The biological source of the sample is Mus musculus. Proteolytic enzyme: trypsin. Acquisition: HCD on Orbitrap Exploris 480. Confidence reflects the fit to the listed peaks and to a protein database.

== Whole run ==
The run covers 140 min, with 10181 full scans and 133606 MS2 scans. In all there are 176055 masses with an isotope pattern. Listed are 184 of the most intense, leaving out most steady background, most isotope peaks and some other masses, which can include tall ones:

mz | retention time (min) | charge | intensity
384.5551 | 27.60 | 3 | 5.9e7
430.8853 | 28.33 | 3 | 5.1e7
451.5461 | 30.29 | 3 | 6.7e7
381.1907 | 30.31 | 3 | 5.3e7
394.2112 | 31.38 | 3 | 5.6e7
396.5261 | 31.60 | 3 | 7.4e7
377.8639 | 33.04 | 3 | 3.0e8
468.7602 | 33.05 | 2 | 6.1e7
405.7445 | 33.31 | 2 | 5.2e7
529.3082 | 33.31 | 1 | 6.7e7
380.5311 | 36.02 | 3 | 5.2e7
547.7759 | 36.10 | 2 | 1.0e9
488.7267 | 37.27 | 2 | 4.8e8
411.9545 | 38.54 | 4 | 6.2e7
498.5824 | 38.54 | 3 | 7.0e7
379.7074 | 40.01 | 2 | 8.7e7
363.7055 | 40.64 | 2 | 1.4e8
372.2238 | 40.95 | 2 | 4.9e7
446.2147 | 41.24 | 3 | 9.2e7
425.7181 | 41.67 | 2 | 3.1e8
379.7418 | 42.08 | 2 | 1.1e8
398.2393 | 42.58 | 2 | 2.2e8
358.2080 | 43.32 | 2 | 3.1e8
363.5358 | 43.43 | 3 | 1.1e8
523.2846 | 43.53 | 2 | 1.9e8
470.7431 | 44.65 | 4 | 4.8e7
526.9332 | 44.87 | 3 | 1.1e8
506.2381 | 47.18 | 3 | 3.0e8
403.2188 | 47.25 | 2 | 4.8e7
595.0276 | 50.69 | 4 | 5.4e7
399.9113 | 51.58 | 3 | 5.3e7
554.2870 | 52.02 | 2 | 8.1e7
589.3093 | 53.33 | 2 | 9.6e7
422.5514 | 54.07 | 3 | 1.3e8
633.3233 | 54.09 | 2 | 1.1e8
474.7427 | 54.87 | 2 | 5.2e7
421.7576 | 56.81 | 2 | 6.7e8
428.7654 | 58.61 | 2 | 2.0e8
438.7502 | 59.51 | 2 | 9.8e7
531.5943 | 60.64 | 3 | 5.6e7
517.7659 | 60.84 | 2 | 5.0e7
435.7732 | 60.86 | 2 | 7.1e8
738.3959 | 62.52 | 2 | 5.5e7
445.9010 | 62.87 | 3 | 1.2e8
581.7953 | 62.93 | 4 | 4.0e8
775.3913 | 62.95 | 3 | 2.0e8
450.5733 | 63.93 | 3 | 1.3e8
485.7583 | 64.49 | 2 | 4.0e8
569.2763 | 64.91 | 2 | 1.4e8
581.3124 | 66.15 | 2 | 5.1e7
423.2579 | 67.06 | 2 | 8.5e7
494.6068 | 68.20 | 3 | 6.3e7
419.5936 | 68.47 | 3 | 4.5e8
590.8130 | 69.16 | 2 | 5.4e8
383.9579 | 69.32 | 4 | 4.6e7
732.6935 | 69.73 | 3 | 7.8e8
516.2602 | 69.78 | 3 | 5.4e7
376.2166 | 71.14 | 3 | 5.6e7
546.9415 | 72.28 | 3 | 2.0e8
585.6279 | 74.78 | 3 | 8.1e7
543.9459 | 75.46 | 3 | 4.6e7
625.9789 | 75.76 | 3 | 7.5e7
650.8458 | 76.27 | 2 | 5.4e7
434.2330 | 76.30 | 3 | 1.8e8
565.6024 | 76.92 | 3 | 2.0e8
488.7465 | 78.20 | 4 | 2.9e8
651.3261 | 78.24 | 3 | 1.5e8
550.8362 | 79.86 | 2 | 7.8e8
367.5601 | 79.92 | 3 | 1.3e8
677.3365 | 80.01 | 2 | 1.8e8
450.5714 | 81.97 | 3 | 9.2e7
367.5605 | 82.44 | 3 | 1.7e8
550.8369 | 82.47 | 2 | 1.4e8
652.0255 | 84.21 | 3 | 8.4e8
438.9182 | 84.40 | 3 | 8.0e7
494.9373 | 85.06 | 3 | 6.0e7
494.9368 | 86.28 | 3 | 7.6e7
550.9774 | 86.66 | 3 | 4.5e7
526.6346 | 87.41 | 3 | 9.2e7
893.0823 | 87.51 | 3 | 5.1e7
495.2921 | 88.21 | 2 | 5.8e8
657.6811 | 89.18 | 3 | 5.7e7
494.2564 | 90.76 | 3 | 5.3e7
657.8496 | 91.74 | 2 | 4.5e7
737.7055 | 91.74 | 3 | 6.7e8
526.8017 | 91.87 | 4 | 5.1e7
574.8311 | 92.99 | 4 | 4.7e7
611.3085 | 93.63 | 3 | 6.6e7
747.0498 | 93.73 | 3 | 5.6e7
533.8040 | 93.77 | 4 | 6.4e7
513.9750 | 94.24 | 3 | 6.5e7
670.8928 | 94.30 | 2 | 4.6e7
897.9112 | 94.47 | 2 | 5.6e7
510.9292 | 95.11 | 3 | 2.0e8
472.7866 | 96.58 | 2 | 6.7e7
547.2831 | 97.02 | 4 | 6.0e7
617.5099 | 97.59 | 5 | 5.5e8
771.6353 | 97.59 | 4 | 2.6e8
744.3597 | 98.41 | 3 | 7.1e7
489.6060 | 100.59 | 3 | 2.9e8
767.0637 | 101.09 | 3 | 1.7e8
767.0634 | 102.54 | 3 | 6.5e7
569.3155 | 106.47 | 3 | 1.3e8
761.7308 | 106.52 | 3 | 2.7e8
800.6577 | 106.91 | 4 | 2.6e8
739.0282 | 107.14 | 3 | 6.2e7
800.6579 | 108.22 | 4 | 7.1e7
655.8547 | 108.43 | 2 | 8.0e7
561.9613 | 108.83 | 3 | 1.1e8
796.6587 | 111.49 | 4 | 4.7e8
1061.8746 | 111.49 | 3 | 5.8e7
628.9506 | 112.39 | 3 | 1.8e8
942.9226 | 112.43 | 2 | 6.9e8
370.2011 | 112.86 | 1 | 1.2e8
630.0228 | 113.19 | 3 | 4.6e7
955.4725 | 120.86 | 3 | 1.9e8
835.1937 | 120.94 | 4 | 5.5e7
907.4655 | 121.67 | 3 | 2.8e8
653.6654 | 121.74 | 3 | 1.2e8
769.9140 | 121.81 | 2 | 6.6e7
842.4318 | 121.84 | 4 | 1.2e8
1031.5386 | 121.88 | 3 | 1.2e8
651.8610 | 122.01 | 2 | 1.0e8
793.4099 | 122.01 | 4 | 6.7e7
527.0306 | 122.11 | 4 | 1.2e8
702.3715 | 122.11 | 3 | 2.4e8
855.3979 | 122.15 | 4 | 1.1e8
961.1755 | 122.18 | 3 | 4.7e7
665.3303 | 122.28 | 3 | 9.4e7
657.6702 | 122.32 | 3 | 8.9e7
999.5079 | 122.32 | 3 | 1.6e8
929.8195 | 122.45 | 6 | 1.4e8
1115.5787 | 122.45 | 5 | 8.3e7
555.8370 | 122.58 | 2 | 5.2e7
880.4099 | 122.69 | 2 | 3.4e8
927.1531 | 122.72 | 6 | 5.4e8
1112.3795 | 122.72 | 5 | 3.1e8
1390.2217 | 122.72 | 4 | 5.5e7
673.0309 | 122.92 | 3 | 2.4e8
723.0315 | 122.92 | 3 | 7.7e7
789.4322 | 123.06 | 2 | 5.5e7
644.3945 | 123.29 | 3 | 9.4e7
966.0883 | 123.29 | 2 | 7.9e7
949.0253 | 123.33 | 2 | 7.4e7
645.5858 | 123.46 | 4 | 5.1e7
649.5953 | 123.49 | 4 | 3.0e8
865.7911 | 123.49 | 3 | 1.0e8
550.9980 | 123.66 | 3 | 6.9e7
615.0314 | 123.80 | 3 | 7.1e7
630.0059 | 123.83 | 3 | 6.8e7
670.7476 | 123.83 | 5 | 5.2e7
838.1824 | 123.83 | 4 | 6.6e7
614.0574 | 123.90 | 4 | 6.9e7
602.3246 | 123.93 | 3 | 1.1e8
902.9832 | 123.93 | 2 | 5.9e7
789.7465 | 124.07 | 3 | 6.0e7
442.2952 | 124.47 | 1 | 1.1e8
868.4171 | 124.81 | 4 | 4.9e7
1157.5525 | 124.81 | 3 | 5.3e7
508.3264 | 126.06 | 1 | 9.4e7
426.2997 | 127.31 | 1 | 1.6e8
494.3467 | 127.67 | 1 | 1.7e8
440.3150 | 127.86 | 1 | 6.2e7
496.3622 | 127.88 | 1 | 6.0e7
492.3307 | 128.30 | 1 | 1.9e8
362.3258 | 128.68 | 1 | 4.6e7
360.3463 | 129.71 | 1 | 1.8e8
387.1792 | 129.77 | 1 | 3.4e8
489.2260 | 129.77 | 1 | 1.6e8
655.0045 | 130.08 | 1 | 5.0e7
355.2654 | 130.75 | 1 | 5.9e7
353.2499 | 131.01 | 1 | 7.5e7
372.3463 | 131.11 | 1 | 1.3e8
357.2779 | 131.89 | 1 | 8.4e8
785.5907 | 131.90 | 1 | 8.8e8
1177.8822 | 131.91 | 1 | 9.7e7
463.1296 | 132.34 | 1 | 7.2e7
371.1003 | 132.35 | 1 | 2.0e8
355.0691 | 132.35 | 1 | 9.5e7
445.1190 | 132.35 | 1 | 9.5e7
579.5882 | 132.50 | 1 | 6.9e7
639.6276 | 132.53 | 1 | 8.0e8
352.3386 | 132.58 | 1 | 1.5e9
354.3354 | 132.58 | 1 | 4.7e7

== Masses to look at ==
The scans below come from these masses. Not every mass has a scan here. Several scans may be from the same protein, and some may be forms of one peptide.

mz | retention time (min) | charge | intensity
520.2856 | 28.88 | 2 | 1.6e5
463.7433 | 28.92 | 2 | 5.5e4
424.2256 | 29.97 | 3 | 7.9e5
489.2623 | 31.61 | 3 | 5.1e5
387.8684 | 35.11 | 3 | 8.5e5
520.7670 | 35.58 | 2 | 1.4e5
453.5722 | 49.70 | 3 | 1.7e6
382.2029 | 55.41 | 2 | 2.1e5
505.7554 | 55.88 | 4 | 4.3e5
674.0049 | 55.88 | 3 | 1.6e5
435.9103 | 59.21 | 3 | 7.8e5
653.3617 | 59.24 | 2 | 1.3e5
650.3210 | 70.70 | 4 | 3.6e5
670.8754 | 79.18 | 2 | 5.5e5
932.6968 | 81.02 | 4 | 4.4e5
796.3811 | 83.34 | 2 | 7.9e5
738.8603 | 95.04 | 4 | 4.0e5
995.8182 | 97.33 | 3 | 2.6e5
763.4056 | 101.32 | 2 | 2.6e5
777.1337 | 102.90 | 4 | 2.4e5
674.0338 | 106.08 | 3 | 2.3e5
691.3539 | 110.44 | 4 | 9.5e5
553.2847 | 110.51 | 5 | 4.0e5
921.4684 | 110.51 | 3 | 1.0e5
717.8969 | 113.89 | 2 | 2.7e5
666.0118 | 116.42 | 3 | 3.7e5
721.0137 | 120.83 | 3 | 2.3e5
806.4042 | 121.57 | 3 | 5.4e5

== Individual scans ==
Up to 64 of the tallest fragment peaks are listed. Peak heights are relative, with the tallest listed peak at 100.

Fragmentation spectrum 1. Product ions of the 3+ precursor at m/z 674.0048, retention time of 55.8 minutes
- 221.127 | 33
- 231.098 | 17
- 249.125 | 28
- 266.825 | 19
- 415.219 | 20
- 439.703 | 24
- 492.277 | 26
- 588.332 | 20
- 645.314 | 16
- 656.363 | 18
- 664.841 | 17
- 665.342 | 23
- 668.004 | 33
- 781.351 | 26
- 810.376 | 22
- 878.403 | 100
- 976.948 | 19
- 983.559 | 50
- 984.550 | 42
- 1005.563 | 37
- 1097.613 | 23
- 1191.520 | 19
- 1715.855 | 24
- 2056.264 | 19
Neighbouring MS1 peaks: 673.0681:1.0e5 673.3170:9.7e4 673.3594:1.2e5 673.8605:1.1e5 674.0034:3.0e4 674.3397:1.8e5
Ion assignments: 878.403 [y8], 1005.563 [b9], 668.004 [precursor-H2O 3+], 492.277 [b4-H2O], 781.351 [y7], 439.703 [y8 2+]
Top hit: QRQPPLLGDHPAEYGEGR, 60%; other, 40%

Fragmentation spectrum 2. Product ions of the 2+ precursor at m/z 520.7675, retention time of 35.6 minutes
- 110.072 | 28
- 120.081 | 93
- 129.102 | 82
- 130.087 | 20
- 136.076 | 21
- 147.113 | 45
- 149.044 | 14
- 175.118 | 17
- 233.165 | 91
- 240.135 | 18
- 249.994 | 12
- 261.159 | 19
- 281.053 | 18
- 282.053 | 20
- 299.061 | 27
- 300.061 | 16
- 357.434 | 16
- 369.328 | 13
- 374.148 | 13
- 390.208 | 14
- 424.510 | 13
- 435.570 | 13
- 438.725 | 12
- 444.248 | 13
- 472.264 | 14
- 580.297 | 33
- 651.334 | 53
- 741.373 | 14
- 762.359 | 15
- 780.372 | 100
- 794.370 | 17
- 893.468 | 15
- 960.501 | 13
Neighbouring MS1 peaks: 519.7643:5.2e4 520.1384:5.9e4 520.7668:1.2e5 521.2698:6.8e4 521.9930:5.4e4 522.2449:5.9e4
Ion assignments: 780.372 [y7], 120.081 [immonium F], 233.165 [a2], 651.334 [y6], 580.297 [y5], 110.072 [immonium H], 261.159 [b2], 175.118 [y1], 762.359 [y7-H2O], 893.468 [y8], 390.208 [b3], 438.725 [y8-NH3 2+]
Top hit: FLEANGPHR, 99%

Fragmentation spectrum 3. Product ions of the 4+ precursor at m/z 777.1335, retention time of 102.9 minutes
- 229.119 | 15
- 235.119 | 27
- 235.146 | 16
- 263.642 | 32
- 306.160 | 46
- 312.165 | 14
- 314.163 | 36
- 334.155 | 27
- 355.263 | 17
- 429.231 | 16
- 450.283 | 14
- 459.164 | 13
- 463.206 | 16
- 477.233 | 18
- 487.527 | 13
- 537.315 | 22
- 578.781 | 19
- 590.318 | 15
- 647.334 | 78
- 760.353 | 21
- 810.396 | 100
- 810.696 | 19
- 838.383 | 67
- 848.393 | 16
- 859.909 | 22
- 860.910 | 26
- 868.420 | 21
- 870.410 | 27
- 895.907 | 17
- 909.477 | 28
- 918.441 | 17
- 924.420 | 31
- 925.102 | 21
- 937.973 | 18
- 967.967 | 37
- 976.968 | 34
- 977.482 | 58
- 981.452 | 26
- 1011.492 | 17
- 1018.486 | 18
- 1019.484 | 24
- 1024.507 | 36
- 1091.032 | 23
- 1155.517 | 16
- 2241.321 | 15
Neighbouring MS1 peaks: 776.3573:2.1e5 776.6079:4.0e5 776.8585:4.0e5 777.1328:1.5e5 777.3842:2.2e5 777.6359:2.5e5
Ion assignments: 810.396 [y7], 647.334 [y6], 967.967 [b19-H2O 2+], 1024.507 [b20-H2O 2+], 314.163 [b3-H2O], 976.968 [b19 2+], 263.642 [b5 2+], 909.477 [y8], 235.119 [b2], 477.233 [y4], 918.441 [b18-H2O 2+], 1011.492 [b10-H2O], 429.231 [b4], 590.318 [y5], 229.119 [internal LD], 312.165 [b6 2+]
Top hit: HPPPPPPPPDYGPHADSPVLMVYGLDQSK, 90%

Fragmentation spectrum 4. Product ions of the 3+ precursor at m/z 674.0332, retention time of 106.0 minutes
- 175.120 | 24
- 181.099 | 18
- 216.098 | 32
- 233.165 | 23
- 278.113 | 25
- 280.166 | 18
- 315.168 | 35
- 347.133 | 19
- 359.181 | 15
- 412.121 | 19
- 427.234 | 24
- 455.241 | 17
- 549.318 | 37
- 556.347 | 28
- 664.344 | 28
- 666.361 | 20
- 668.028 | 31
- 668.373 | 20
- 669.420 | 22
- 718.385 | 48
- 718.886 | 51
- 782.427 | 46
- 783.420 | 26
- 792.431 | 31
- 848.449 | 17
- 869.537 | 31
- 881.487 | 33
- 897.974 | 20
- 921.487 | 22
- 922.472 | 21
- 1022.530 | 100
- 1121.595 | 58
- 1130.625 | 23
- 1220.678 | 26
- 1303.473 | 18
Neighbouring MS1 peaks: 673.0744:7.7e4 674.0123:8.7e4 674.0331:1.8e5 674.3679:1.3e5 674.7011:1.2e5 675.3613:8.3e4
Ion assignments: 1022.530 [y8], 1121.595 [y9], 718.886 [y12 2+ iso1], 718.385 [y12 2+], 782.427 [b7-H2O], 549.318 [y4], 315.168 [internal SQV], 881.487 [b8-H2O], 216.098 [internal SQ], 792.431 [y6], 668.028 [precursor-H2O 3+], 664.344 [y5], 1220.678 [y10], 175.120 [y1], 921.487 [y7], 666.361 [y11-NH3 2+], 897.974 [y15 2+], 848.449 [y14 2+]
Top hit: QPVFISQVVTEKDFLNR, 99%

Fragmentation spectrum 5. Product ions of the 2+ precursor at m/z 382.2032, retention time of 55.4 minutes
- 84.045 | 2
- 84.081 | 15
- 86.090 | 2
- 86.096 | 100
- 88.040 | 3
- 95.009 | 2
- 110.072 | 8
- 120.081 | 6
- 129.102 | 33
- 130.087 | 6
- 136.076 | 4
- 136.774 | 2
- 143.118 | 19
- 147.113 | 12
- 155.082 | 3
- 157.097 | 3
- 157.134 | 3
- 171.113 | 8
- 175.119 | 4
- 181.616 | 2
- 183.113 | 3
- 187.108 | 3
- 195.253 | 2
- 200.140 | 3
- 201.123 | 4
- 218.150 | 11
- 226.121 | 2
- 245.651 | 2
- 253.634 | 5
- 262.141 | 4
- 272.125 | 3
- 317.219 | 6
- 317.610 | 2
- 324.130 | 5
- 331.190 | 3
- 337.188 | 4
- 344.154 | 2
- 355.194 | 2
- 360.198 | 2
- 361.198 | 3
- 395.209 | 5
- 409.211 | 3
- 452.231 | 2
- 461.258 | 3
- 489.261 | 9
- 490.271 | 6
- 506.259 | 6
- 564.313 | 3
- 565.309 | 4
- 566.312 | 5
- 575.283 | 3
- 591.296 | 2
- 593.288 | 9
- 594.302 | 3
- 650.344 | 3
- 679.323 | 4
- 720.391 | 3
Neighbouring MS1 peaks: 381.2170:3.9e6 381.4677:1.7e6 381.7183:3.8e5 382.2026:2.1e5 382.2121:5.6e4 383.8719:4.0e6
Ion assignments: 86.096 [immonium L/I], 129.102 [y1-H2O], 143.118 [a2], 84.081 [immonium K-NH3], 147.113 [y1], 593.288 [y5], 171.113 [b2], 120.081 [immonium F], 130.087 [y1-NH3], 506.259 [y4], 253.634 [y4 2+], 201.123 [internal LS], 262.141 [y2], 337.188 [b4-H2O], 88.040 [immonium D], 409.211 [y3], 575.283 [y5-H2O], 183.113 [internal LS-H2O], 355.194 [b4]
Top hit: GLSPFDK, 98%

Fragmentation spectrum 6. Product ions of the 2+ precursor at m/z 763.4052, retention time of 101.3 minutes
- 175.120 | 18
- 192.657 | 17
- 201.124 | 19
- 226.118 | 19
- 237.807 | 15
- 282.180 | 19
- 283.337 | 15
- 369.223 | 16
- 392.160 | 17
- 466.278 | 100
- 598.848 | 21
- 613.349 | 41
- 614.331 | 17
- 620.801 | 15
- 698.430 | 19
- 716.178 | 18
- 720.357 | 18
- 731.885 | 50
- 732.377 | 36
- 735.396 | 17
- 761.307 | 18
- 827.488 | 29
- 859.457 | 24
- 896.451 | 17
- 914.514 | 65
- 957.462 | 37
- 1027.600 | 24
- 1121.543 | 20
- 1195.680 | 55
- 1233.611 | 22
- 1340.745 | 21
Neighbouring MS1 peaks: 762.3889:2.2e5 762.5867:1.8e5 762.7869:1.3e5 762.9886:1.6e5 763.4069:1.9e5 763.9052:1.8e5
Ion assignments: 466.278 [y4], 914.514 [y8], 1195.680 [y11], 613.349 [y5], 827.488 [y7], 1027.600 [y9], 201.124 [internal LS], 175.120 [y1], 369.223 [y3]
Top hit: EGGSPALSTLFPPPR, 99%

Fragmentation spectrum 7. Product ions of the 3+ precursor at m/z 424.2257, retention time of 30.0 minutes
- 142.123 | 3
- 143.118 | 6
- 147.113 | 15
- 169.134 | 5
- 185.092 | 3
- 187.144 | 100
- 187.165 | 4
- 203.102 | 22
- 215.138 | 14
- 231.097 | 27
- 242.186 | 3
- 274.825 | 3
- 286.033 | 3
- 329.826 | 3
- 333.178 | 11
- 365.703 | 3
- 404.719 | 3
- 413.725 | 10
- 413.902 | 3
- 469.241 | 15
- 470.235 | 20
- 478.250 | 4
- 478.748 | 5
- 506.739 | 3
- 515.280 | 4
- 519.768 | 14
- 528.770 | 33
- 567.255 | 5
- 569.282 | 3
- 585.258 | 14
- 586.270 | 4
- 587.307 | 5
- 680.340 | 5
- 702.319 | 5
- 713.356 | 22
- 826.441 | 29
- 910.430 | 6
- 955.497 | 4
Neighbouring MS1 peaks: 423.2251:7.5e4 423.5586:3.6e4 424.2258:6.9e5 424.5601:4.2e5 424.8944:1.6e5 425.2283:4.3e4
Ion assignments: 187.144 [a2], 528.770 [y9 2+], 826.441 [y7], 231.097 [internal TE], 203.102 [internal TE-CO], 713.356 [y6], 470.235 [y4], 147.113 [y1], 469.241 [y8-H2O 2+], 585.258 [y5], 215.138 [b2], 519.768 [y9-H2O 2+], 333.178 [y3], 413.725 [y7 2+], 567.255 [y5-H2O], 955.497 [y8], 478.250 [y8 2+], 242.186 [internal LK], 404.719 [y7-H2O 2+]
Top hit: TLTELKDHGEK, 99%

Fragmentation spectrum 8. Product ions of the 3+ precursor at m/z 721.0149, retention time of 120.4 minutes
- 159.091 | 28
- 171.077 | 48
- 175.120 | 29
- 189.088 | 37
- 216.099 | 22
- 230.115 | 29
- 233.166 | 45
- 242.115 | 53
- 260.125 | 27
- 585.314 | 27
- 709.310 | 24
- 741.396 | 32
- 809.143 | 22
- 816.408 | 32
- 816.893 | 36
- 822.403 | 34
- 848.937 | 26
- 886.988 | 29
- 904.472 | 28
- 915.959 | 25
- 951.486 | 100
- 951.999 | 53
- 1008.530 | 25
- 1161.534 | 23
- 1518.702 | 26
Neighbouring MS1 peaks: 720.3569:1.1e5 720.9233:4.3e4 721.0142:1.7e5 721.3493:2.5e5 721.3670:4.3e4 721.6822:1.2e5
Ion assignments: 242.115 [b3-H2O], 171.077 [b2-H2O], 189.088 [b2], 822.403 [y7], 816.408 [y14 2+], 230.115 [internal SAA], 260.125 [b3], 1518.702 [y13], 709.310 [y6], 1161.534 [y10]
Top hit: TSAAAQLDELMAHLSEM[Oxidation]QAK, 90%

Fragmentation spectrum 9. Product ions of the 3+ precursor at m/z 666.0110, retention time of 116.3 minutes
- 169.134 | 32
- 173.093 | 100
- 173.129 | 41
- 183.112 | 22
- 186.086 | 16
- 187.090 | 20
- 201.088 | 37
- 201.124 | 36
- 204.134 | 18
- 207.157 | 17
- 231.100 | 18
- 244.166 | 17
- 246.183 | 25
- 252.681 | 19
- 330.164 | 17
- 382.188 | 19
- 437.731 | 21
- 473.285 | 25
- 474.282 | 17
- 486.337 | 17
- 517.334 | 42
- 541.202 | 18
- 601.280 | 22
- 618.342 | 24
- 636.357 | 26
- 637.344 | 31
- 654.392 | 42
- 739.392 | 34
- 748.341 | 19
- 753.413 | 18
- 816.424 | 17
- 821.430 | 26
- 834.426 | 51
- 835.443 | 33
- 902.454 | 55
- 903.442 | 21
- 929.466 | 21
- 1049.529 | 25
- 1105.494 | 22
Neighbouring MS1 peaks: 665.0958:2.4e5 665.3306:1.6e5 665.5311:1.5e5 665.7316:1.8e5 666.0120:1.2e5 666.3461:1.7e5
Ion assignments: 902.454 [b7], 834.426 [y8], 739.392 [b6], 1049.529 [b8], 246.183 [y2], 618.342 [y6], 816.424 [y8-H2O]
Top hit: VFHLQNYFIDTVASDVK, 90%

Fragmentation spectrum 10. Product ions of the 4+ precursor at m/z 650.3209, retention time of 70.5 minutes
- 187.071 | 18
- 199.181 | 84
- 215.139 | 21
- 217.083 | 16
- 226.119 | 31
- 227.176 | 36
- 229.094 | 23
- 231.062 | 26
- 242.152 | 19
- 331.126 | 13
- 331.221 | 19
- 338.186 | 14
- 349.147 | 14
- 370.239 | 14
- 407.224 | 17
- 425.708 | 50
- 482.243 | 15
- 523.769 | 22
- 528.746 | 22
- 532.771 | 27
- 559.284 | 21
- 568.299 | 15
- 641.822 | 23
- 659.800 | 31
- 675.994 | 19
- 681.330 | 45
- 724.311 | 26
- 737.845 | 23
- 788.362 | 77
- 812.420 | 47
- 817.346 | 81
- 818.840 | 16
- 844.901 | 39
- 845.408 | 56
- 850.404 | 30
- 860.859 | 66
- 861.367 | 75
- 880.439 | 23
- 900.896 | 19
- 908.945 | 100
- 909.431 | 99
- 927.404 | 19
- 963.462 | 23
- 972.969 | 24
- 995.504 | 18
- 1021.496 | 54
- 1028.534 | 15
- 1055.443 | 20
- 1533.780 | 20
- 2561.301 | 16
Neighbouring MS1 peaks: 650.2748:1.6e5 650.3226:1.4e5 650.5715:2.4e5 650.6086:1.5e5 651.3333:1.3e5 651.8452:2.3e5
Ion assignments: 908.945 [y16 2+], 199.181 [a2], 788.362 [y13 2+], 845.408 [y14 2+ iso1], 1021.496 [y18 2+], 681.330 [y18 3+], 844.901 [y14 2+], 227.176 [b2], 972.969 [y17 2+], 880.439 [y15 2+], 737.845 [y12 2+], 242.152 [internal GAL], 331.221 [y2], 331.126 [internal SGGE]
Top hit: IISGGEPQGALTSTMTHNEDLDRR, 90%

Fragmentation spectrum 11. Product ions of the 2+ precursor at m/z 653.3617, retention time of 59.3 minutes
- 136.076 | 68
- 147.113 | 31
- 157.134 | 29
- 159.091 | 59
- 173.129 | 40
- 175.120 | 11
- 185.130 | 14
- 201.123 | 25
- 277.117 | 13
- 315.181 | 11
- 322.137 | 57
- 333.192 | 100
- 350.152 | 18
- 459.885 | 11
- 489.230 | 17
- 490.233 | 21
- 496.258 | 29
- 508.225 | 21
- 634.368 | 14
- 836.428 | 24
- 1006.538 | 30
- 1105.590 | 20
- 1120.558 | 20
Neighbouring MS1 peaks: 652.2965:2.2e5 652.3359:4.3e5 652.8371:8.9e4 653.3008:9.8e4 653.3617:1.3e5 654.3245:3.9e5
Ion assignments: 136.076 [immonium Y], 173.129 [a2], 1006.538 [y9], 201.123 [b2], 836.428 [y7], 1105.590 [y10], 634.368 [y5], 175.120 [y1]
Top hit: TVVGLSDAYKPR, 90%

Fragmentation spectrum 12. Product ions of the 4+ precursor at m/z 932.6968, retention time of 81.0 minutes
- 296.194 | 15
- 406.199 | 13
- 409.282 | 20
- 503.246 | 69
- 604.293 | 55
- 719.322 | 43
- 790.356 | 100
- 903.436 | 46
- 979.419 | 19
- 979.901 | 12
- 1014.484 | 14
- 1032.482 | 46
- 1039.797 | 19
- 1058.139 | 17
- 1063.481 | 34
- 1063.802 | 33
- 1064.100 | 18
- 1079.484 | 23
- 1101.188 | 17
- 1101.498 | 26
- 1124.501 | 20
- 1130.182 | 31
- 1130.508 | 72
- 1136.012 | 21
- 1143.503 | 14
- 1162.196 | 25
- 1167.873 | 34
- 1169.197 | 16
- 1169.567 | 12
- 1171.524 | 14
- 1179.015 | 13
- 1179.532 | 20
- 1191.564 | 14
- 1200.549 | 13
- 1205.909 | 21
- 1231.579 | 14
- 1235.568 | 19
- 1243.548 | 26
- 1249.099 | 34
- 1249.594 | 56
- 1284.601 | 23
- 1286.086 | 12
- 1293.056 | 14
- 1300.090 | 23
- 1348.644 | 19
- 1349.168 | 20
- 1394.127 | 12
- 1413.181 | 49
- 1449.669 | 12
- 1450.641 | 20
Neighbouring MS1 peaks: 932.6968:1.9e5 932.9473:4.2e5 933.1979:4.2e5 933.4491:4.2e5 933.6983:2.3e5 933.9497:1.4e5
Ion assignments: 790.356 [y8], 1130.508 [y32 3+ iso1], 503.246 [y5], 1249.594 [b23 2+ iso1], 604.293 [y6], 1413.181 [b26 2+], 903.436 [y9], 1032.482 [y10], 719.322 [y7], 1167.873 [y33 3+], 1249.099 [b23 2+], 1063.481 [y30 3+], 1130.182 [y32 3+], 1284.601 [b24 2+], 409.282 [b4-H2O], 1039.797 [y29 3+], 1348.644 [b25 2+], 1143.503 [y11-NH3], 1014.484 [y10-H2O], 1231.579 [y12], 1179.015 [y22-NH3 2+], 406.199 [y4]
Top hit: ILISLATGNREEGGENRDQAQEDAQEIADTPSGDK, 90%

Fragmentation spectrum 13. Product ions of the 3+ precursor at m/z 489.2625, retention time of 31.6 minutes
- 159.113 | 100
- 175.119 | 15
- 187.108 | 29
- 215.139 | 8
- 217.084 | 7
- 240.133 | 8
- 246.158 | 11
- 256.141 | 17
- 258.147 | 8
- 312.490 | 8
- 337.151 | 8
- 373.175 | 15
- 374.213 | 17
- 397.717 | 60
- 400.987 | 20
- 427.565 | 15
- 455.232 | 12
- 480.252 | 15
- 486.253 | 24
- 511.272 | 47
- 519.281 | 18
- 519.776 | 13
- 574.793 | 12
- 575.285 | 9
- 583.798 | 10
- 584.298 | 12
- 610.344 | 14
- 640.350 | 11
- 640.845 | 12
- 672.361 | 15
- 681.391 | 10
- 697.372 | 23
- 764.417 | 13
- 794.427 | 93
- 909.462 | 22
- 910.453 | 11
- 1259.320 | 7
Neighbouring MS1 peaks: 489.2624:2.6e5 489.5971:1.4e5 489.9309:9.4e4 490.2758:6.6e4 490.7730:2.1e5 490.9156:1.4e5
Ion assignments: 159.113 [a2], 794.427 [y7], 397.717 [y7 2+], 511.272 [y4], 187.108 [b2], 486.253 [internal LEKD], 697.372 [y6], 909.462 [y8], 519.281 [y9 2+], 256.141 [y4 2+], 374.213 [y3], 672.361 [b6], 373.175 [internal EKD], 175.119 [y1], 610.344 [y5], 584.298 [y10 2+ iso1], 455.232 [y8 2+], 574.793 [y10-H2O 2+], 640.350 [y11 2+], 246.158 [y2], 583.798 [y10 2+], 575.285 [y10-NH3 2+], 240.133 [internal EK-H2O], 258.147 [internal EK]
Top hit: SVLEKDPSVHQAR, 99%

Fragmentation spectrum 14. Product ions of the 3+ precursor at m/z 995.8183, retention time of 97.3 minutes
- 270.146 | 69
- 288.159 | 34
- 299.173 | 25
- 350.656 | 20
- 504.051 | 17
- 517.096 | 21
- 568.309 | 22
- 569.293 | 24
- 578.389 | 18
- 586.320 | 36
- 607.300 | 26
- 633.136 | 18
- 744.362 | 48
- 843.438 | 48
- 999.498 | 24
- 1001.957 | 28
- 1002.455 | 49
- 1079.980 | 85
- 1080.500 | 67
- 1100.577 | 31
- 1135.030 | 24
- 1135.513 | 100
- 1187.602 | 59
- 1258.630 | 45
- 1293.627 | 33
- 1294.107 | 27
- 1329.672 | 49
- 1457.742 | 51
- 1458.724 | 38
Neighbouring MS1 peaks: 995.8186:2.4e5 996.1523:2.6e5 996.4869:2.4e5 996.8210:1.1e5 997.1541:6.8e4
Ion assignments: 1135.513 [y23-NH3 2+], 1079.980 [y22 2+], 270.146 [b3-H2O], 1187.602 [y11], 1457.742 [y15], 1002.455 [y20 2+ iso1], 1329.672 [y13], 843.438 [y7], 744.362 [y6], 1258.630 [y12], 586.320 [b6], 288.159 [b3], 1100.577 [y10], 1001.957 [y20 2+], 607.300 [y5], 299.173 [internal INA], 1135.030 [y23-H2O 2+], 569.293 [b6-NH3], 568.309 [b6-H2O]
Top hit: SSLINALQGVGDDEEGAAASTGVVHTTTER, 90%

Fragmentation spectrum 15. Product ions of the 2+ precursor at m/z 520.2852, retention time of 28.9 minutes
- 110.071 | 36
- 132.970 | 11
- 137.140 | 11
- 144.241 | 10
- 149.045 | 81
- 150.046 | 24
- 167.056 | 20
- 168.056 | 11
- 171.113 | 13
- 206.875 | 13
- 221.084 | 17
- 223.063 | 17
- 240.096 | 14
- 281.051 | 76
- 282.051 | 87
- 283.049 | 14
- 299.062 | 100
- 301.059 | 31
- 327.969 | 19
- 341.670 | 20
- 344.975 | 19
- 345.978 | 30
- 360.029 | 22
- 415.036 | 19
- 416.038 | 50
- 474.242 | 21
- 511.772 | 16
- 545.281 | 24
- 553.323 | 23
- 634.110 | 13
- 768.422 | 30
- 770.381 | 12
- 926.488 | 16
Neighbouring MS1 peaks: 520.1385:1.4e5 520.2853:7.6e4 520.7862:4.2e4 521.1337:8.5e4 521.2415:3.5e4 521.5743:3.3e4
Ion assignments: 110.071 [immonium H], 768.422 [y6], 553.323 [y4], 926.488 [y8], 511.772 [precursor-NH3 2+], 171.113 [b2]
Top hit: LGTSQLHQR, 90%

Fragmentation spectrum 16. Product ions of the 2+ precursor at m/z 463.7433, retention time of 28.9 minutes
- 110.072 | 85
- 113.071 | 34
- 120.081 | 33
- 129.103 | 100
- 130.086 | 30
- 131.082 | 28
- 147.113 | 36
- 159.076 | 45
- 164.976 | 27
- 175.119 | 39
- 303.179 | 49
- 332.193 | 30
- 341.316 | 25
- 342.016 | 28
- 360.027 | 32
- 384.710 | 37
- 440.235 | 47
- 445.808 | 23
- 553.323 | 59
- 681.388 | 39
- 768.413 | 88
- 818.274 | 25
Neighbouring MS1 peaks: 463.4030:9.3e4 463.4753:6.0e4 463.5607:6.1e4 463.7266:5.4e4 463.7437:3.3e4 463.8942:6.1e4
Ion assignments: 768.413 [y6], 110.072 [immonium H], 553.323 [y4], 303.179 [y2], 440.235 [y3], 159.076 [b2], 681.388 [y5], 175.119 [y1], 384.710 [y6 2+], 131.082 [a2]
Top hit: GTSQLHQR, 99%

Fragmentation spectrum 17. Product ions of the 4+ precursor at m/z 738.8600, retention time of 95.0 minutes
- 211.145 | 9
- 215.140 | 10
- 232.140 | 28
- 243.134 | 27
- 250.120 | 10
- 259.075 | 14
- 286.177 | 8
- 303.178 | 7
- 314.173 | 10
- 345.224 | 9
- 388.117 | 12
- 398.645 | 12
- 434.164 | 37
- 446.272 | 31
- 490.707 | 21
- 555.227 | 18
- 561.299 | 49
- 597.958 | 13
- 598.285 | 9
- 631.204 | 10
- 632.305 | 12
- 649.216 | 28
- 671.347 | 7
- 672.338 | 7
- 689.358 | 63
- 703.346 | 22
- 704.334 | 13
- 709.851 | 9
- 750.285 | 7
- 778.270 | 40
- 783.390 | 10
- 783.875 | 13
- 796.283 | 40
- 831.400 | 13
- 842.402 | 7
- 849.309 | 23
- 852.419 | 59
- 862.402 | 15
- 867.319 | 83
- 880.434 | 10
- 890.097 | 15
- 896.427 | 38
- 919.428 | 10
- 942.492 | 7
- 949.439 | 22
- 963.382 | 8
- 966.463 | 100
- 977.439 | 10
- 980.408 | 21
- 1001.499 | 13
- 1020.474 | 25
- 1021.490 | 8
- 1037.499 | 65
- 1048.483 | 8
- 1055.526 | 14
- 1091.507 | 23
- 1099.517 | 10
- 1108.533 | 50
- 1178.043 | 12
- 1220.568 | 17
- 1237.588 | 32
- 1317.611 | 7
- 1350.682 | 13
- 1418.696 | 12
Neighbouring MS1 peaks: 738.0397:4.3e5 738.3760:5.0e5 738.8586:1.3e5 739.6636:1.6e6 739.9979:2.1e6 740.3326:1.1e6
Ion assignments: 703.346 [y6], 1055.526 [y9-H2O], 831.400 [y7], 632.305 [y5], 1178.043 [y21 2+], 286.177 [b3], 1317.611 [y11], 303.178 [y2], 842.402 [y23 3+]
Top hit: TALAAGLSAAEKVDAHEEDELQAAEEQR, 90%
Looks chimeric with: EM[Oxidation]EENFALEAANYQDTIGR, charge 3, m/z 739.66; its peaks: 232.140 [y2], 345.224 [y3], 446.272 [y4], 561.299 [y5], 649.216 [b5], 689.358 [y6], 796.283 [b6], 867.319 [b7], 966.463 [y8], 980.408 [b8], 1237.588 [y11], 1350.682 [y12]

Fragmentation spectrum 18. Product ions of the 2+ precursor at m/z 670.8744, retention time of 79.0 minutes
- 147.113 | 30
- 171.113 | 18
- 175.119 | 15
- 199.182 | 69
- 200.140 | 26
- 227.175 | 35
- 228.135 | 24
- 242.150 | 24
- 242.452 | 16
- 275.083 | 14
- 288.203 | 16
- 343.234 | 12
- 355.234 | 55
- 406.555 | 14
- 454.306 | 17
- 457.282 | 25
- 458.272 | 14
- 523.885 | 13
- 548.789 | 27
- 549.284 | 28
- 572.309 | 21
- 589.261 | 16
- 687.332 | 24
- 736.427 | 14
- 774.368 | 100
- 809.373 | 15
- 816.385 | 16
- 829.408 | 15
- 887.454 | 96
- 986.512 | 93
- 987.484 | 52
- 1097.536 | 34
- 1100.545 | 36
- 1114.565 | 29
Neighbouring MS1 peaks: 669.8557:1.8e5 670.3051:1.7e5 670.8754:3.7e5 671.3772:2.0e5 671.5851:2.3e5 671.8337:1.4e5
Ion assignments: 774.368 [y8], 887.454 [y9], 986.512 [y10], 199.182 [a2], 355.234 [b3], 227.175 [b2], 1097.536 [y11-NH3], 147.113 [y1], 1114.565 [y11], 549.284 [y11-NH3 2+], 548.789 [y11-H2O 2+], 200.140 [internal QV-CO], 457.282 [y5], 687.332 [y7], 228.135 [internal QV], 242.150 [internal LQ], 572.309 [y6], 454.306 [b4], 343.234 [y3]
Top hit: ILQVLSDDGGPVK, 99%

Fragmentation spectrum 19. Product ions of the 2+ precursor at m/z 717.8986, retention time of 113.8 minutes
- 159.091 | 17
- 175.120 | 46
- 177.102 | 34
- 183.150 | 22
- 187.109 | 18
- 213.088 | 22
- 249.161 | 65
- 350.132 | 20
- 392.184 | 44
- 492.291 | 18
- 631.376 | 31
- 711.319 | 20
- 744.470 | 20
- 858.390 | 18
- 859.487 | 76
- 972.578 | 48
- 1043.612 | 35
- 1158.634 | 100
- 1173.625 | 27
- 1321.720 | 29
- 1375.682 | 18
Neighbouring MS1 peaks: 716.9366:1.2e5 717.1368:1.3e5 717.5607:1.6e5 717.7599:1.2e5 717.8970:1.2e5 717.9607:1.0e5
Ion assignments: 1158.634 [y10], 859.487 [y7], 249.161 [a2], 972.578 [y8], 175.120 [y1], 392.184 [b3], 1043.612 [y9], 631.376 [y5], 1321.720 [y11], 744.470 [y6]
Top hit: IYDALDITLIER, 99%

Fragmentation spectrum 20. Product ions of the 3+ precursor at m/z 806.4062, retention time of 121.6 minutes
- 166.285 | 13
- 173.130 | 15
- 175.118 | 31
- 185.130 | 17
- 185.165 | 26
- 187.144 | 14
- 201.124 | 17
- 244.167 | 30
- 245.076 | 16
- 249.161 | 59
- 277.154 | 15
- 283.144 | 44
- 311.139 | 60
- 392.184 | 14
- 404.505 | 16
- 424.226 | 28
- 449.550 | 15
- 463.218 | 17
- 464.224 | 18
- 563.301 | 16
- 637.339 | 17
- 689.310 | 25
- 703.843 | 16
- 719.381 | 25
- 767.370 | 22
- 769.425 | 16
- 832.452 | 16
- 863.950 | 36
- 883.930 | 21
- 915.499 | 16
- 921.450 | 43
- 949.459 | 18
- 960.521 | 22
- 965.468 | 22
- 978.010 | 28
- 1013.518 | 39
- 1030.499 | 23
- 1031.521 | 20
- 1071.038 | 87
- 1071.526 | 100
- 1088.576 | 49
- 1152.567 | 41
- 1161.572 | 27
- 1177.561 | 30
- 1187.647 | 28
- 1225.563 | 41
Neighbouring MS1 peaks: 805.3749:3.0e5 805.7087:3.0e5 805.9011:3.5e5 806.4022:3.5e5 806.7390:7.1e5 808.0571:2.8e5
Ion assignments: 1071.038 [y18 2+], 249.161 [a2], 921.450 [y15 2+], 1152.567 [y19 2+], 1013.518 [y17 2+], 863.950 [y14 2+], 175.118 [y1], 978.010 [y16 2+], 463.218 [b4], 277.154 [b2], 392.184 [b3]
Top hit: IYDALDITLIERGESFYQDR, 90%

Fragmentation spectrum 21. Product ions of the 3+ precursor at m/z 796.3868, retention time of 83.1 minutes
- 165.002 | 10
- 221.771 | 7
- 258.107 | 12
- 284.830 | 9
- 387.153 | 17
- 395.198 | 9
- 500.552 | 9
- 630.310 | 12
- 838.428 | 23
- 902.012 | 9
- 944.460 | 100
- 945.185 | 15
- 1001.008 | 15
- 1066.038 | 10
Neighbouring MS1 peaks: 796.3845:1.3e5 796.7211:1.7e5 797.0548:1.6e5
Ion assignments: 944.460 [y16 2+], 838.428 [y14 2+], 387.153 [b4], 1001.008 [y17 2+], 258.107 [b3], 395.198 [y3]
Top hit: GAEELPDEESRVHSTLLEYGR, 90%

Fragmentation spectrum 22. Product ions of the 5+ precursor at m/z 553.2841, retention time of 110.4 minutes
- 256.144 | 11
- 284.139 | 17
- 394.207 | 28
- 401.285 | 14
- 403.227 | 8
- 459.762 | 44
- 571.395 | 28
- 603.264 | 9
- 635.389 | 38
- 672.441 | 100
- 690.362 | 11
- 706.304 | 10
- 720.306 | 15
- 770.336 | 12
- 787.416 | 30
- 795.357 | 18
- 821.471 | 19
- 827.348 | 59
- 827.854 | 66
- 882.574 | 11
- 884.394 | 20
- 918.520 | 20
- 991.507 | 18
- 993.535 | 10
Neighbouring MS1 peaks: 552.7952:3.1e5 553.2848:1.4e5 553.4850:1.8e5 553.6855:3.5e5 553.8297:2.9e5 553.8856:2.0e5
Ion assignments: 672.441 [y6], 827.854 [b14 2+ iso1], 827.348 [b14 2+], 571.395 [y5], 720.306 [b12 2+], 401.285 [y3], 882.574 [y8], 603.264 [b10 2+]
Top hit: GM[Oxidation]HPNKEEHESFVDINPLTGIILR, 90%

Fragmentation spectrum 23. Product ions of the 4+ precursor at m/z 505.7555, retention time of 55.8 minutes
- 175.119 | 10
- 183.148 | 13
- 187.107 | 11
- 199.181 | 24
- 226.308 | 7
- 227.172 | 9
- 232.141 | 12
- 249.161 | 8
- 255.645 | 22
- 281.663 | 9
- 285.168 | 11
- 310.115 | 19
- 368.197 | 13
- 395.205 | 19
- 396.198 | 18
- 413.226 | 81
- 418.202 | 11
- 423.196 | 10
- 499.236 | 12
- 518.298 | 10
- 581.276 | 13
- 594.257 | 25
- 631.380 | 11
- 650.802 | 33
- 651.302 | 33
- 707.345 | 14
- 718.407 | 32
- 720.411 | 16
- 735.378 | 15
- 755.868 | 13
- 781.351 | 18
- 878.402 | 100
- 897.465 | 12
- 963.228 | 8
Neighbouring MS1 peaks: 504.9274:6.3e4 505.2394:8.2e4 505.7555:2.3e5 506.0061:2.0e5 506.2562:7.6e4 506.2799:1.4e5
Ion assignments: 878.402 [y8], 413.226 [b3], 651.302 [y12 2+ iso1], 650.802 [y12 2+], 594.257 [y11 2+], 255.645 [b4 2+], 310.115 [internal GDH], 396.198 [b3-NH3], 781.351 [y7], 720.411 [b6], 707.345 [y13 2+], 581.276 [y5], 755.868 [y14 2+], 499.236 [y9-H2O 2+], 232.141 [y2], 285.168 [b2], 418.202 [y4], 175.119 [y1]
Top hit: QRQPPLLGDHPAEYGEGR, 99%

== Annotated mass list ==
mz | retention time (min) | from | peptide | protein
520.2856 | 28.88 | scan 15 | LGTSQLHQR | Ccdc93
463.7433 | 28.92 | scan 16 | GTSQLHQR | Ccdc93
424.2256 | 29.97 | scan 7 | TLTELKDHGEK | Ccdc93
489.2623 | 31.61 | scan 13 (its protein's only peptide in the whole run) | SVLEKDPSVHQAR | Ttc1 (rests on one peptide)
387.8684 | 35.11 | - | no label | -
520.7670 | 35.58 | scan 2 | FLEANGPHR | Zbp1
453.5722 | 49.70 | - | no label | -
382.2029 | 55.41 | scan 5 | GLSPFDK | Ccdc93
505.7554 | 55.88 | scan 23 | QRQPPLLGDHPAEYGEGR | a variant or close relative of Hnrnpl
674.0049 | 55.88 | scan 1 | QRQPPLLGDHPAEYGEGR (uncertain) | a variant or close relative of Hnrnpl, if the peptide is right
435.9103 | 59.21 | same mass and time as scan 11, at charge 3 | TVVGLSDAYKPR | Ccdc93
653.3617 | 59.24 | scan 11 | TVVGLSDAYKPR | Ccdc93
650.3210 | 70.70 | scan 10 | IISGGEPQGALTSTMTHNEDLDRR | Ccdc93
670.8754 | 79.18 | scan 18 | ILQVLSDDGGPVK | Zbp1
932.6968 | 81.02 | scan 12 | ILISLATGNREEGGENRDQAQEDAQEIADTPSGDK | a variant or close relative of Anxa6
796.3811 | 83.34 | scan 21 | GAEELPDEESRVHSTLLEYGR | Ccdc93
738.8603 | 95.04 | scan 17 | TALAAGLSAAEKVDAHEEDELQAAEEQR | Ccdc93
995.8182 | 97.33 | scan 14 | SSLINALQGVGDDEEGAAASTGVVHTTTER | Predicted gene 5431 (Q5NCB3)
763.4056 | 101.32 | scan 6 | EGGSPALSTLFPPPR | Slc12a9
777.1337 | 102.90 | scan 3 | HPPPPPPPPDYGPHADSPVLMVYGLDQSK | Hnrnpl
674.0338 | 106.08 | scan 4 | QPVFISQVVTEKDFLNR | Sec31a
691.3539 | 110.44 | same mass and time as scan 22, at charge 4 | GM[Oxidation]HPNKEEHESFVDINPLTGIILR | Scarb2
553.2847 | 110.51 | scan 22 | GM[Oxidation]HPNKEEHESFVDINPLTGIILR | Scarb2
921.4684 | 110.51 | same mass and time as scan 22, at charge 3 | GM[Oxidation]HPNKEEHESFVDINPLTGIILR | Scarb2
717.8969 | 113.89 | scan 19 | IYDALDITLIER | Rars1
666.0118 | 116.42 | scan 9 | VFHLQNYFIDTVASDVK | Predicted gene 5431 (Q5NCB3)
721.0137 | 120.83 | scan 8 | TSAAAQLDELMAHLSEM[Oxidation]QAK | Lpxn
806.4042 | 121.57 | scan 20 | IYDALDITLIERGESFYQDR | Rars1

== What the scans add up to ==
- Scans 2 and 18: 2 peptides of Z-DNA-binding protein 1 (Zbp1, Q9QY24). These scans cover residues 18-30 and 97-105 of its 411 residues.
- Scans 3 and 23: 2 peptides of Heterogeneous nuclear ribonucleoprotein L (Hnrnpl, Q8R081) or of its close relatives. Scan 1 may belong here too.
- Scans 5, 7, 10, 11, 15, 16, 17 and 21: 8 peptides of Coiled-coil domain-containing protein 93 (Ccdc93, Q7TQK5). These scans cover residues 46-52, 168-179, 187-207, 225-252, 309-317, 353-363 and 431-454 of its 629 residues.
- Scans 9 and 14: 2 peptides of Predicted gene 5431 (Gm5431, Q5NCB3). These scans cover residues 84-113 and 376-392 of its 844 residues.
- Scans 19 and 20: 2 peptides of Arginine--tRNA ligase, cytoplasmic (Rars1, Q9D0I9). These scans cover residues 322-341 of its 660 residues.